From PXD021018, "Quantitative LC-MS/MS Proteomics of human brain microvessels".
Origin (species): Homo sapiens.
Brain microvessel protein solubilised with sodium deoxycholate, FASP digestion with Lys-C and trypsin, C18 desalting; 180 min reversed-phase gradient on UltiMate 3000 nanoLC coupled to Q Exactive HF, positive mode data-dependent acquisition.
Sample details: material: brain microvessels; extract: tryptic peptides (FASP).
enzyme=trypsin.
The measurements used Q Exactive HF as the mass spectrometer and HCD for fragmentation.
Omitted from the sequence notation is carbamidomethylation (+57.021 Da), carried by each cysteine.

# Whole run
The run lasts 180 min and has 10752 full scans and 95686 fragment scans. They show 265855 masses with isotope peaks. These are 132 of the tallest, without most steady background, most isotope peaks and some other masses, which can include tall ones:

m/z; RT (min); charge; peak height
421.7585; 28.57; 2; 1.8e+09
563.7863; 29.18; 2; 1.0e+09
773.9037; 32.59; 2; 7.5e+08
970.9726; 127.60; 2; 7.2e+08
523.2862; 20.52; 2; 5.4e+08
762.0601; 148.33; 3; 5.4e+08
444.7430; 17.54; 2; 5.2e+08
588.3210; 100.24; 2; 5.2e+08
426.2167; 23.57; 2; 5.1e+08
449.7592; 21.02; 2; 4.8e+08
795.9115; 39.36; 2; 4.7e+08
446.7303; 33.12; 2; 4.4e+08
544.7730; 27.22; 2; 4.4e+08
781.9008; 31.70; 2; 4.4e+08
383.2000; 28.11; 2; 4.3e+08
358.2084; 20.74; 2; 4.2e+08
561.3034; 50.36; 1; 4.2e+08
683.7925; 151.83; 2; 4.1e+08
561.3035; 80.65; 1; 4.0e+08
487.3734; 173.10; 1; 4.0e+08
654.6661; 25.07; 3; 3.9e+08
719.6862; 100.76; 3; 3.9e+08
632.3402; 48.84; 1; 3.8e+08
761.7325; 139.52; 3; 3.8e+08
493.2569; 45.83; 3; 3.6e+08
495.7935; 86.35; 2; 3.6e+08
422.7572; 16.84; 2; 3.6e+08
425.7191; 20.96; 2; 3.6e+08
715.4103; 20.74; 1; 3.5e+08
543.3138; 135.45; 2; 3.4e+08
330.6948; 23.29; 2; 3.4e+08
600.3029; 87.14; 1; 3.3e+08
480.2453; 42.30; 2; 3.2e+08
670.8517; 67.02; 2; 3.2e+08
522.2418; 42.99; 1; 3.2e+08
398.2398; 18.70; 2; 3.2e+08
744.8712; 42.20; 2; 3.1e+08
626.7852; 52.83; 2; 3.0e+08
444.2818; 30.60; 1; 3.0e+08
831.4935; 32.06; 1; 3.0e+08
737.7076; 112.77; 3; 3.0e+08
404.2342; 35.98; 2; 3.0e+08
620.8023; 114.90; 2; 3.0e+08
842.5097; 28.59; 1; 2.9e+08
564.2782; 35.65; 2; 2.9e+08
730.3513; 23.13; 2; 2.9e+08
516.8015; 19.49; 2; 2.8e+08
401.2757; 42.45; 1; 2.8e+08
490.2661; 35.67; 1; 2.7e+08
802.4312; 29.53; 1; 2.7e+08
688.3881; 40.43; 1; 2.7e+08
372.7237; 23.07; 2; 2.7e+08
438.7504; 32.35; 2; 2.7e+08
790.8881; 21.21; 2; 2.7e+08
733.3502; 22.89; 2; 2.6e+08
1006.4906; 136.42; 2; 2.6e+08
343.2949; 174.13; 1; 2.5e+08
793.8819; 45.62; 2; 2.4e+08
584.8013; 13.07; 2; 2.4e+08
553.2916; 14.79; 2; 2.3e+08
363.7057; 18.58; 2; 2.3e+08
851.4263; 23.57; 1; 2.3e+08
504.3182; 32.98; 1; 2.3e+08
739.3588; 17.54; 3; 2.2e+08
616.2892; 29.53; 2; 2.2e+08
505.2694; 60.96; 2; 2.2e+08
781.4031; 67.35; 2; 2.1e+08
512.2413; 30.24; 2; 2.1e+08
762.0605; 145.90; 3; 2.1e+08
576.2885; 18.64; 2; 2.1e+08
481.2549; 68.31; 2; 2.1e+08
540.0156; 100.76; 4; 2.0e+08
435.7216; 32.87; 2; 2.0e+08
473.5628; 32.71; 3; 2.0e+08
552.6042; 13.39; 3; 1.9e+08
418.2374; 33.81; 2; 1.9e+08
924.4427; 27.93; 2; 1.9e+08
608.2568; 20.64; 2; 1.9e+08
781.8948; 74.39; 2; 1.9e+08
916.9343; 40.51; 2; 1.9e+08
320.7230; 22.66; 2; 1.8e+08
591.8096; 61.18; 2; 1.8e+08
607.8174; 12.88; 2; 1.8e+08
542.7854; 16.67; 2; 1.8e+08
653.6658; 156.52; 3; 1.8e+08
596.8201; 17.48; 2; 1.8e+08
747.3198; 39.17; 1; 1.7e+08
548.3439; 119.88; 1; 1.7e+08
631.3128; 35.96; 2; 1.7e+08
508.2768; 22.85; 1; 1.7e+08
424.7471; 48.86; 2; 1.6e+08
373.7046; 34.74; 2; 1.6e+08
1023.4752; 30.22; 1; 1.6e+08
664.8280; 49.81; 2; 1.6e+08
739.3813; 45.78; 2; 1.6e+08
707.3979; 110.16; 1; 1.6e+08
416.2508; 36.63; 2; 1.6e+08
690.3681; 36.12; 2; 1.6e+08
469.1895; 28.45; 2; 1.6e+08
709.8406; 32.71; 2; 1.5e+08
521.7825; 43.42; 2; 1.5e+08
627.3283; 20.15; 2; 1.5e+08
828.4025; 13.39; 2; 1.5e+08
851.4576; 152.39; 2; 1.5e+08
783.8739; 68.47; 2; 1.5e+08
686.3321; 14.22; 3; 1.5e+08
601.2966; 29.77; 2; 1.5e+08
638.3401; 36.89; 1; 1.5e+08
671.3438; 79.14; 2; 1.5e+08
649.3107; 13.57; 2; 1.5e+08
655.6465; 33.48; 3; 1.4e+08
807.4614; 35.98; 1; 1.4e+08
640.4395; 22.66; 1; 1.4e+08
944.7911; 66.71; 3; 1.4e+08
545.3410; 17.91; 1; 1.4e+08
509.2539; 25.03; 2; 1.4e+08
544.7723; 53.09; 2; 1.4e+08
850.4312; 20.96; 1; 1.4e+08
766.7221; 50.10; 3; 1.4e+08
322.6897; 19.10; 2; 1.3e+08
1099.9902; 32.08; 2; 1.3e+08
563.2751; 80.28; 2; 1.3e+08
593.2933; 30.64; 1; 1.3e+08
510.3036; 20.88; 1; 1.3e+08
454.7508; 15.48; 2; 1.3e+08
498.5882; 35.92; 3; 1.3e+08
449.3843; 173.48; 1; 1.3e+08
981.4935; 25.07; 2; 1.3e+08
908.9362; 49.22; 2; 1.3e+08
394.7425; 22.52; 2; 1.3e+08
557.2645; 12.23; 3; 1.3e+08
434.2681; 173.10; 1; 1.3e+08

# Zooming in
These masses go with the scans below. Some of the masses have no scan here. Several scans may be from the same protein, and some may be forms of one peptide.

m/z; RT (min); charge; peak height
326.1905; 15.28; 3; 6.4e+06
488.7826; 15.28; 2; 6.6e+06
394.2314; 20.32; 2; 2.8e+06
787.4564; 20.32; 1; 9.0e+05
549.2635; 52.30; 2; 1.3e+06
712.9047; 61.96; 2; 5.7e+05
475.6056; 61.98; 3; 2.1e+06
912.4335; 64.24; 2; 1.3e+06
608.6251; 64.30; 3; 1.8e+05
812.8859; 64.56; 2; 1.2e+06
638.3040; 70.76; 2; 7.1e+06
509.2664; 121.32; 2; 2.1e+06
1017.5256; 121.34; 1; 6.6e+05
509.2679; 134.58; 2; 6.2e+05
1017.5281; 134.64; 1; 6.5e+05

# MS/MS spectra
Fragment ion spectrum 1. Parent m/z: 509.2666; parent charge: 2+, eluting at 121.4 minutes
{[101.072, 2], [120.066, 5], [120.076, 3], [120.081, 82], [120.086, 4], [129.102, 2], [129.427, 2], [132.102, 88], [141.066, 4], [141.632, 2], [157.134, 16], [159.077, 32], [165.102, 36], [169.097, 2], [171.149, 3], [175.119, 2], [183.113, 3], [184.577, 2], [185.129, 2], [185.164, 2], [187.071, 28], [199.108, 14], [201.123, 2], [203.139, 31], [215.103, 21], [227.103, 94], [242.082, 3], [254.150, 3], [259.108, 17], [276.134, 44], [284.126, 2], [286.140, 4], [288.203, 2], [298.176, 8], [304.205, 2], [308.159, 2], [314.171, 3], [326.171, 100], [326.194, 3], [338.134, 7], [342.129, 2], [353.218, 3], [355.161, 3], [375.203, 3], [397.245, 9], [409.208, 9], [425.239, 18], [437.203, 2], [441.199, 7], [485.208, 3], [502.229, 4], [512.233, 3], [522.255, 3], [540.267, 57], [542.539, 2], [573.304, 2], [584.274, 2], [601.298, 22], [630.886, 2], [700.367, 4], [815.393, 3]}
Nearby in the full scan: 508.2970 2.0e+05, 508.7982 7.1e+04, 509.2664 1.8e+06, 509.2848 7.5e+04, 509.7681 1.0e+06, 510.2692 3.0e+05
Rank 1: FQPEVVDAL
Conf.: firm
From: Glutathione hydrolase 5 proenzyme (GGT5, P36269)
What each peak is: 326.171 int. PEV; 132.102 y1; 120.081 F immonium; 540.267 int. PEVVD; 276.134 b2; 203.139 y2; 601.298 b5; 425.239 int. PEVV; 259.108 b2-NH3; 286.140 int. VDA; 502.229 b4; 700.367 b6; 314.171 int. VVD; 355.161 int. QPE; 485.208 b4-NH3; 815.393 b7; 584.274 b5-NH3; 308.159 int. PEV-H2O; 573.304 a5; 101.072 Q immonium; 185.129 y2-H2O

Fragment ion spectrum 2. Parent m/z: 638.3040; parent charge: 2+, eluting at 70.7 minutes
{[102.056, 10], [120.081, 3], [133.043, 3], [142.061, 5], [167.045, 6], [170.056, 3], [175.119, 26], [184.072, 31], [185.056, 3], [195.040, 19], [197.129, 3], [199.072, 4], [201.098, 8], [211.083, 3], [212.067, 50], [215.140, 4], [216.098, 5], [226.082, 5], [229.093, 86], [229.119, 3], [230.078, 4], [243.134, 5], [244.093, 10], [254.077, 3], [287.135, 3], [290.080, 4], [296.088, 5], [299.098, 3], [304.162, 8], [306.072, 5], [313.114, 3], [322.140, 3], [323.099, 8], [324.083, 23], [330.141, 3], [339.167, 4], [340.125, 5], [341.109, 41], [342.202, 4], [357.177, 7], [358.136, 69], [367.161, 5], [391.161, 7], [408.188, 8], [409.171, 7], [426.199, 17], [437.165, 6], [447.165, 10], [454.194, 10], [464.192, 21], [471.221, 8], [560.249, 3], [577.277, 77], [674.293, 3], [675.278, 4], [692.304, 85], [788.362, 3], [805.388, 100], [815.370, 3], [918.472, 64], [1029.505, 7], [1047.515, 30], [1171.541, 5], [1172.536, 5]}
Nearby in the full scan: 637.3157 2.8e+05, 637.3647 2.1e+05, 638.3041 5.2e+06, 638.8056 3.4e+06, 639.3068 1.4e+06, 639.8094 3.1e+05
Rank 1: NNELLDLCER
Conf.: firm
From: Glutathione hydrolase 5 proenzyme (GGT5, P36269)
What each peak is: 805.388 y6; 229.093 b2; 692.304 y5; 577.277 y4; 358.136 b3; 918.472 y7; 212.067 b2-NH3; 341.109 b3-NH3; 1047.515 y8; 175.119 y1; 464.192 y3; 244.093 int. NE; 454.194 b4-NH3; 447.165 y3-NH3; 102.056 E immonium; 304.162 y2; 201.098 a2; 471.221 b4; 1029.505 y8-H2O; 357.177 int. NEL; 340.125 b3-H2O; 243.134 int. EL; 216.098 int. NE-CO; 226.082 int. NE-H2O; 342.202 int. LLD; 675.278 y5-NH3; 339.167 int. NEL-H2O; 290.080 int. CE; 215.140 int. EL-CO; 229.119 int. LD; 211.083 b2-H2O; 330.141 a3; 560.249 y4-NH3; 788.362 y6-NH3; 133.043 C(cam) immonium; 287.135 y2-NH3; 674.293 y5-H2O

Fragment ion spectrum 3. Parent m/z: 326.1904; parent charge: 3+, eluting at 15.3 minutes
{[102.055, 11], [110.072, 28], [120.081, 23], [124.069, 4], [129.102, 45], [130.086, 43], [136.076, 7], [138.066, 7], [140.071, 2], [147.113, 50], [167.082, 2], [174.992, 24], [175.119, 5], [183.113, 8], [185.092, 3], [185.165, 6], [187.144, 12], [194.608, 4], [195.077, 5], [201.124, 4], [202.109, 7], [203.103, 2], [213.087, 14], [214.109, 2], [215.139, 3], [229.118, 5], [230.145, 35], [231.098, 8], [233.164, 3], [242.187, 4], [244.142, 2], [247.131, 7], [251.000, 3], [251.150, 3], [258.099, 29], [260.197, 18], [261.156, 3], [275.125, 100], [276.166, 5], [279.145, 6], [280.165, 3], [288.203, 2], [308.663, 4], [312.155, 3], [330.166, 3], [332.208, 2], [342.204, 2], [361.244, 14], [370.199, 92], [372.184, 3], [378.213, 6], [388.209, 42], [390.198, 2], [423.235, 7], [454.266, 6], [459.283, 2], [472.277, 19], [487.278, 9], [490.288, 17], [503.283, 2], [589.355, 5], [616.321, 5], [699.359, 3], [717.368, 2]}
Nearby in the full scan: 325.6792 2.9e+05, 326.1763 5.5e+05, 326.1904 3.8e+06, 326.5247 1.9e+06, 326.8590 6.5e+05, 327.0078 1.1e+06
Rank 1: HHLVETLK
Conf.: firm
From: Glutathione hydrolase 5 proenzyme (GGT5, P36269)
What each peak is: 275.125 b2; 370.199 b3-H2O; 147.113 y1; 129.102 y1-H2O; 130.086 y1-NH3; 388.209 b3; 110.072 H immonium; 472.277 y4-H2O; 260.197 y2; 490.288 y4; 213.087 int. ET-H2O; 361.244 y3; 187.144 int. TL-CO; 102.055 E immonium; 487.278 b4; 231.098 int. ET; 138.066 b2++; 247.131 a2; 616.321 b5; 589.355 y5; 229.118 int. VE; 201.124 int. VE-CO; 242.187 y2-H2O; 308.663 b5++; 194.608 b3++; 699.359 b6-H2O; 312.155 int. VET-H2O; 251.150 int. HL; 330.166 int. VET; 215.139 int. TL; 342.204 int. LVE; 244.142 b4++; 203.103 int. ET-CO; 459.283 a4; 717.368 b6

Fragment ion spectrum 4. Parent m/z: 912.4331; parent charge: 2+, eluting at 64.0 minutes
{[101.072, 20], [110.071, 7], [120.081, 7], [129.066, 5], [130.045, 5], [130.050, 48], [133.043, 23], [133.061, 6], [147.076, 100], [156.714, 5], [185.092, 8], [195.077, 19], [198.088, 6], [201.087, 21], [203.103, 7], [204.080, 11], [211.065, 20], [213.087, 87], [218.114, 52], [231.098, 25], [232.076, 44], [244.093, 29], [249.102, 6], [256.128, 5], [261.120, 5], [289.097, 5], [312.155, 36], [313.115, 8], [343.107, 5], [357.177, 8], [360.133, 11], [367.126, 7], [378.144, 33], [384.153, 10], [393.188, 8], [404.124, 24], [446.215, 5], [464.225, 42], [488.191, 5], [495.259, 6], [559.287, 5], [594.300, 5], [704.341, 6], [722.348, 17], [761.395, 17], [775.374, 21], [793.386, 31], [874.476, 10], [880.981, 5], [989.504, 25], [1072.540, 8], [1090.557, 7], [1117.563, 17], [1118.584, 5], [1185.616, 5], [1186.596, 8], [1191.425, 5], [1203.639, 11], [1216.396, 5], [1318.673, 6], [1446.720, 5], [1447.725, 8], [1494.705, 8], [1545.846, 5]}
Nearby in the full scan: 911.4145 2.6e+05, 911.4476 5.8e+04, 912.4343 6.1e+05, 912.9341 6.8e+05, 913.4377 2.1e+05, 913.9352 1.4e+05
Rank 1: ETVPASHAPSLLDQCAQ
Conf.: firm
From: Glutathione hydrolase 5 proenzyme (GGT5, P36269)
What each peak is: 147.076 y1; 213.087 b2-H2O; 218.114 y2; 130.050 y1-NH3; 232.076 int. CA; 464.225 int. PASHA; 312.155 b3-H2O; 378.144 y3; 793.386 b8; 244.093 int. DQ; 231.098 b2; 404.124 int. DQC; 133.043 C(cam) immonium; 775.374 b8-H2O; 201.087 y2-NH3; 101.072 Q immonium; 722.348 b7; 360.133 y3-H2O; 1203.639 b12; 204.080 int. CA-CO; 393.188 int. PASH; 1447.725 b14 isotope; 357.177 int. LDQ; 1072.540 b11-H2O; 1494.705 y14; 185.092 int. PS; 1090.557 b11; 110.071 H immonium; 203.103 a2; 1318.673 b13; 704.341 b7-H2O; 488.191 y4-H2O; 256.128 int. PAS; 289.097 int. QC; 129.066 y1-H2O; 1446.720 b14

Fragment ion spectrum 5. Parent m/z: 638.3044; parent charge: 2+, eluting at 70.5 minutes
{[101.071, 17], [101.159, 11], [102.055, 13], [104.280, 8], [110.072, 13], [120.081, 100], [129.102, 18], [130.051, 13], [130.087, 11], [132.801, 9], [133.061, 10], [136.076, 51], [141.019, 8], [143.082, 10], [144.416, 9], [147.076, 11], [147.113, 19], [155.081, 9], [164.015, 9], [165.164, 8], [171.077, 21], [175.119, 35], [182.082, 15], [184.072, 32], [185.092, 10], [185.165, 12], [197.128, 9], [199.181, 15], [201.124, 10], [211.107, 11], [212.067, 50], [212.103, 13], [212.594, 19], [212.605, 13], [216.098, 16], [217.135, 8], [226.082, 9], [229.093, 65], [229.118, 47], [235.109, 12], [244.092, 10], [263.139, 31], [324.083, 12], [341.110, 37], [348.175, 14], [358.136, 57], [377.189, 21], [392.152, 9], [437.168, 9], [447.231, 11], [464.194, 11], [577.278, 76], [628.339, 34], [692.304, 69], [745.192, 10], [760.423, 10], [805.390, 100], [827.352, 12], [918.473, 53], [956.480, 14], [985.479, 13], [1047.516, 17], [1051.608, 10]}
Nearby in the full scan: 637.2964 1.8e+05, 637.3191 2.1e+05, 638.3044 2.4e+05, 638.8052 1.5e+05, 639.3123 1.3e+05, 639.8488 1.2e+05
Same precursor as scan 2 and at about the same time. Shared peaks include scan 2's b3, y1, y3, y4, y5, y6, y7 and y8.
Rank 1: NNELLDLCER
Conf.: firm
From: Glutathione hydrolase 5 proenzyme (GGT5, P36269)
What each peak is: 805.390 y6; 577.278 y4; 692.304 y5; 229.093 b2; 358.136 b3; 918.473 y7; 212.067 b2-NH3; 229.118 int. LD; 341.110 b3-NH3; 175.119 y1; 1047.516 y8; 216.098 int. NE-CO; 102.055 E immonium; 464.194 y3; 244.092 int. NE; 201.124 int. LD-CO; 226.082 int. NE-H2O

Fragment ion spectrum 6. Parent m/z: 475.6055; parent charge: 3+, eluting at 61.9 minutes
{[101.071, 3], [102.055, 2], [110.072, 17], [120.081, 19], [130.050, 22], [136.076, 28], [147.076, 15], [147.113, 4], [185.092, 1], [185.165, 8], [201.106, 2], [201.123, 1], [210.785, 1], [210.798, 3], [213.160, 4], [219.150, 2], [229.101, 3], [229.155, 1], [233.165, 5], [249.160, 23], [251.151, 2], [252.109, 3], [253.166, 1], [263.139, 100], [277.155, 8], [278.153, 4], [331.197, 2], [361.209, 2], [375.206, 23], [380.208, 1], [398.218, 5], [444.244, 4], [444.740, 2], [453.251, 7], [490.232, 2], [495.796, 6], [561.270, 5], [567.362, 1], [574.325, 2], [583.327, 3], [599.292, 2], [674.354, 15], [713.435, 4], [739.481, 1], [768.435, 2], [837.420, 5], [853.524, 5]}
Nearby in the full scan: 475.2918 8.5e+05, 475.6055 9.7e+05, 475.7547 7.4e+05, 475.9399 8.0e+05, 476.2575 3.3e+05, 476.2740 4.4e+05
Rank 1: FLHNSILRPSLQ
Conf.: firm
From: Glutathione hydrolase 5 proenzyme (GGT5, P36269)
What each peak is: 130.050 y1-NH3; 120.081 F immonium; 110.072 H immonium; 147.076 y1; 398.218 b3; 233.165 a2; 713.435 y6; 444.244 y4; 583.327 b10++; 101.071 Q immonium; 574.325 b10-H2O++; 599.292 b5; 380.208 b3-H2O

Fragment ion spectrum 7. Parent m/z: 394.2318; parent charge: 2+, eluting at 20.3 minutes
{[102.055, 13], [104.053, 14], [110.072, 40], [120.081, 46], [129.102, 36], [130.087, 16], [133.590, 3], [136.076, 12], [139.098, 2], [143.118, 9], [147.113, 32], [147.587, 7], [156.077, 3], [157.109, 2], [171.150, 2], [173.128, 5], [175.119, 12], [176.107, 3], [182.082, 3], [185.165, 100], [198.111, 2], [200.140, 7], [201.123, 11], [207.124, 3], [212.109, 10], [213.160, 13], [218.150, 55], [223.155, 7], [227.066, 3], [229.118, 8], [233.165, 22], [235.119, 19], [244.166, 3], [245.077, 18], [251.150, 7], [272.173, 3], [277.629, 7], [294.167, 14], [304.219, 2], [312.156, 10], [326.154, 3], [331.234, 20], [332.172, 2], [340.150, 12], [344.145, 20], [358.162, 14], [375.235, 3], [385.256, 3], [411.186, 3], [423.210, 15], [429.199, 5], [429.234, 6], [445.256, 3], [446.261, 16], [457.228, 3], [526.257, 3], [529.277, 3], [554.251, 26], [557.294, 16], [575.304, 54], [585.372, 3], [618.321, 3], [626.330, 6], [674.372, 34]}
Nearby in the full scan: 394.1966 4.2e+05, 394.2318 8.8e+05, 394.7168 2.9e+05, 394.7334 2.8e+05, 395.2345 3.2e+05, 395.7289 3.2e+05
Rank 1: LVEDIAK
Conf.: firm
From: Glutathione hydrolase 5 proenzyme (GGT5, P36269)
What each peak is: 185.165 a2; 218.150 y2; 575.304 y5; 129.102 y1-H2O; 674.372 y6; 147.113 y1; 331.234 y3; 344.145 int. VED; 245.077 int. ED; 557.294 y5-H2O; 130.087 y1-NH3; 446.261 y4; 358.162 int. EDI; 102.055 E immonium; 213.160 b2; 340.150 int. EDI-H2O; 201.123 y2-NH3; 229.118 int. VE; 200.140 y2-H2O; 429.234 y4-NH3; 429.199 int. EDIA; 227.066 int. ED-H2O; 457.228 b4

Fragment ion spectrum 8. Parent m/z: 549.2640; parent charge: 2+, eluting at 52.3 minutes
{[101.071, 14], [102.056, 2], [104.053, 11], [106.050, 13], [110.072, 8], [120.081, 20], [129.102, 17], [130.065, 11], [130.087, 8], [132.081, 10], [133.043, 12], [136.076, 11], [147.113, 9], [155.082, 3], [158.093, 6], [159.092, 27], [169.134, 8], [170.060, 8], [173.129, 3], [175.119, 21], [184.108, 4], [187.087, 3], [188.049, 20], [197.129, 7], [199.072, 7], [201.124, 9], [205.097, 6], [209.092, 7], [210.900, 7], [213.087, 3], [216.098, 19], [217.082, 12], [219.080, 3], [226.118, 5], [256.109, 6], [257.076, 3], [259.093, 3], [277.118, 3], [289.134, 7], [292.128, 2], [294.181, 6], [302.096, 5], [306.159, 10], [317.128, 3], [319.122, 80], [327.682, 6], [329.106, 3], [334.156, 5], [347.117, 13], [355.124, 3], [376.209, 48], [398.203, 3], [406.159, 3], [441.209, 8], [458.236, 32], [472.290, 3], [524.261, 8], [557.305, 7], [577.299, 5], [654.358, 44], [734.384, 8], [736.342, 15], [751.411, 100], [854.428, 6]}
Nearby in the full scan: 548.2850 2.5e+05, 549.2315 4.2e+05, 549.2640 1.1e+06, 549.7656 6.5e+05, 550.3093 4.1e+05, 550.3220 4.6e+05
Rank 1: CWPPVPGER
Conf.: firm
From: Glutathione hydrolase 5 proenzyme (GGT5, P36269)
What each peak is: 751.411 y7; 319.122 a2; 376.209 y7++; 654.358 y6; 458.236 y4; 159.092 W immonium; 175.119 y1; 347.117 b2; 133.043 a1; 169.134 int. PV-CO; 734.384 y7-NH3; 441.209 y4-NH3; 197.129 int. PV; 557.305 y5; 294.181 int. PPV; 327.682 y6++; 158.093 y1-NH3; 577.299 int. PPVPGE; 329.106 b2-H2O; 155.082 int. PG; 102.056 E immonium

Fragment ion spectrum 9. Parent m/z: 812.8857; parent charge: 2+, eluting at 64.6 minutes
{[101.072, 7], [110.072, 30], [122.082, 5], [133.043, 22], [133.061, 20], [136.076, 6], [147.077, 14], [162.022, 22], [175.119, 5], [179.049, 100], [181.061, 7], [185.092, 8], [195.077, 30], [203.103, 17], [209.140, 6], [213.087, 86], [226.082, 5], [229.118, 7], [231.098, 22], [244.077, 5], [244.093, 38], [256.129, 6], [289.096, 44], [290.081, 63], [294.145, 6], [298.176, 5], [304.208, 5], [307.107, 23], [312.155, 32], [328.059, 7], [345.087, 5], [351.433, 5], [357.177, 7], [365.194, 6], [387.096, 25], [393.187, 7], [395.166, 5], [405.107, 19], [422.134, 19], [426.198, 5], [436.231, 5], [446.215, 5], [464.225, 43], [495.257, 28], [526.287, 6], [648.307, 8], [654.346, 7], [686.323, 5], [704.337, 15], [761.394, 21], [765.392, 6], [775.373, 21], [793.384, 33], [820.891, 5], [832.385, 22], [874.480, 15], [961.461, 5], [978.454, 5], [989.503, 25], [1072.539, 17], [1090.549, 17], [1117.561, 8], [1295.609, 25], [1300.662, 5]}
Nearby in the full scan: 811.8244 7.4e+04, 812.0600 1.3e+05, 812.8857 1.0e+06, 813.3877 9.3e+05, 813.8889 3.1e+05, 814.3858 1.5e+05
Relative to scan 4, the neutral mass is about 199.09 Da lighter. The peaks in common include that scan's b2, b8 and b11. Moved by the same mass: that scan's y3 to 179.049 (y1 here), y14 to 1295.609 (y12 here).
Rank 1: ETVPASHAPSLLDQC
Conf.: firm
From: Glutathione hydrolase 5 proenzyme (GGT5, P36269)
What each peak is: 179.049 y1; 213.087 b2-H2O; 290.081 y2-NH3; 289.096 y2-H2O; 464.225 int. PASHA; 244.093 int. DQ; 793.384 b8; 312.155 b3-H2O; 110.072 H immonium; 1295.609 y12; 307.107 y2; 231.098 b2; 832.385 y7; 133.043 C(cam) immonium; 775.373 b8-H2O; 405.107 y3-NH3; 422.134 y3; 1090.549 b11; 1072.539 b11-H2O; 203.103 a2; 704.337 b7-H2O; 185.092 int. PS; 648.307 y5; 357.177 int. LDQ; 393.187 int. PASH; 229.118 int. LD; 101.072 Q immonium; 654.346 int. PSLLDQ; 765.392 a8; 256.129 int. PAS; 526.287 int. PSLLD; 1300.662 b13-H2O; 298.176 int. TVP

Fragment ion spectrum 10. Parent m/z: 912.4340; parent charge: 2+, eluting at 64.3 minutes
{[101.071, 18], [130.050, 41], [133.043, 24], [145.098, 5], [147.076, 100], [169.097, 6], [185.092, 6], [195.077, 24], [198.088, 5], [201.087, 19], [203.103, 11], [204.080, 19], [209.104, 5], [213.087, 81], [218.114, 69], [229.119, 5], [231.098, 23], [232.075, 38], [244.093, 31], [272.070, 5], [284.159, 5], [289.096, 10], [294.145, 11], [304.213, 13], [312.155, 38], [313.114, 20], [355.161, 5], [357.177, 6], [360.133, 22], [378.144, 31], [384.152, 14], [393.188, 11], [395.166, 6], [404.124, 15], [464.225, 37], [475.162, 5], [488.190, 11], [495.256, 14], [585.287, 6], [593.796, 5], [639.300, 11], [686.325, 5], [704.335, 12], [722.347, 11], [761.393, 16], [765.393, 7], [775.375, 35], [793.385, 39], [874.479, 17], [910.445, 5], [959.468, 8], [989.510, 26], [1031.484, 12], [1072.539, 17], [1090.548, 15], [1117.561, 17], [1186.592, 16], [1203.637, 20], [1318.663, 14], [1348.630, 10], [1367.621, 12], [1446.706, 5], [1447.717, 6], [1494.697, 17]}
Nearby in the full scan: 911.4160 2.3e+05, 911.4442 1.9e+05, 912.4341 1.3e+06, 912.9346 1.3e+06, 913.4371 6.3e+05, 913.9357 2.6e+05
Same precursor as scan 4 and at about the same time. Shared peaks include that scan's b8, b11, b12, b13, y1, y2, y3 and y14.
Rank 1: ETVPASHAPSLLDQCAQ
Conf.: firm
From: Glutathione hydrolase 5 proenzyme (GGT5, P36269)
What each peak is: 147.076 y1; 213.087 b2-H2O; 218.114 y2; 130.050 y1-NH3; 793.385 b8; 232.075 int. CA; 312.155 b3-H2O; 464.225 int. PASHA; 775.375 b8-H2O; 378.144 y3; 244.093 int. DQ; 133.043 C(cam) immonium; 231.098 b2; 360.133 y3-H2O; 1203.637 b12; 204.080 int. CA-CO; 201.087 y2-NH3; 101.071 Q immonium; 1494.697 y14; 1072.539 b11-H2O; 404.124 int. DQC; 1090.548 b11; 1318.663 b13; 704.335 b7-H2O; 1031.484 y9; 203.103 a2; 722.347 b7; 393.188 int. PASH; 488.190 y4-H2O; 289.096 int. QC; 765.393 a8; 169.097 int. PA; 357.177 int. LDQ; 185.092 int. PS; 585.287 b6; 475.162 int. DQCA; 209.104 int. HA; 229.119 int. LD

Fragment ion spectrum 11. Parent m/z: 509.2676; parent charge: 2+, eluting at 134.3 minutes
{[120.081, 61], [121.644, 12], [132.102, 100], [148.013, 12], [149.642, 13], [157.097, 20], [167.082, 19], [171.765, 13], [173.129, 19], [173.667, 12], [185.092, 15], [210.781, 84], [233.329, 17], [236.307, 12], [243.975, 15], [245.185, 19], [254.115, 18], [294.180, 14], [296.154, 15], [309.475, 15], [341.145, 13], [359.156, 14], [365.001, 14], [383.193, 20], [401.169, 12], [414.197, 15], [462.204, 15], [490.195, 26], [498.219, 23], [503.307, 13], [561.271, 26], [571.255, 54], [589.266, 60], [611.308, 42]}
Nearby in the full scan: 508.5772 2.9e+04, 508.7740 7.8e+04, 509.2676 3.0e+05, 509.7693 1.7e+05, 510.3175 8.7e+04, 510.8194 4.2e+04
Rank 1: SPSSMVPSIL
Conf.: firm
From: Glutathione hydrolase 5 proenzyme (GGT5, P36269)
What each peak is: 132.102 y1; 589.266 b6; 571.255 b6-H2O; 490.195 b5; 561.271 a6; 157.097 a2; 167.082 b2-H2O; 245.185 y2; 254.115 b3-H2O; 462.204 a5; 185.092 b2; 359.156 b4; 341.145 b4-H2O

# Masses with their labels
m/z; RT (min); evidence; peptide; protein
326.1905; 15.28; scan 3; HHLVETLK; GGT5
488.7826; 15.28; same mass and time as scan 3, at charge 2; HHLVETLK; GGT5
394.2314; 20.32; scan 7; LVEDIAK; GGT5
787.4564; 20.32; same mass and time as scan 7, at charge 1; LVEDIAK; GGT5
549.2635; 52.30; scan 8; CWPPVPGER; GGT5
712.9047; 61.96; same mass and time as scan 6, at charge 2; FLHNSILRPSLQ; GGT5
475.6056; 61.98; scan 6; FLHNSILRPSLQ; GGT5
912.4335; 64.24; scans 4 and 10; ETVPASHAPSLLDQCAQ; GGT5
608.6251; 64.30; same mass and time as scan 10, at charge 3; ETVPASHAPSLLDQCAQ; GGT5
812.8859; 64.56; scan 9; ETVPASHAPSLLDQC; GGT5
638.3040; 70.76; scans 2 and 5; NNELLDLCER; GGT5
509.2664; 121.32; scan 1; FQPEVVDAL; GGT5
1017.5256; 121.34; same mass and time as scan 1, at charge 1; FQPEVVDAL; GGT5
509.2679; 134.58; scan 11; SPSSMVPSIL; GGT5
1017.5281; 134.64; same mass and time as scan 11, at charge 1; SPSSMVPSIL; GGT5

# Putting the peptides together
- Scans 1, 2, 3, 4, 5, 6, 7, 8, 9, 10 and 11: 9 peptides of Glutathione hydrolase 5 proenzyme (GGT5, P36269). These scans cover residues 111-127, 183-194, 244-250, 263-271, 320-327, 425-434 and 458-476 of its 586 residues.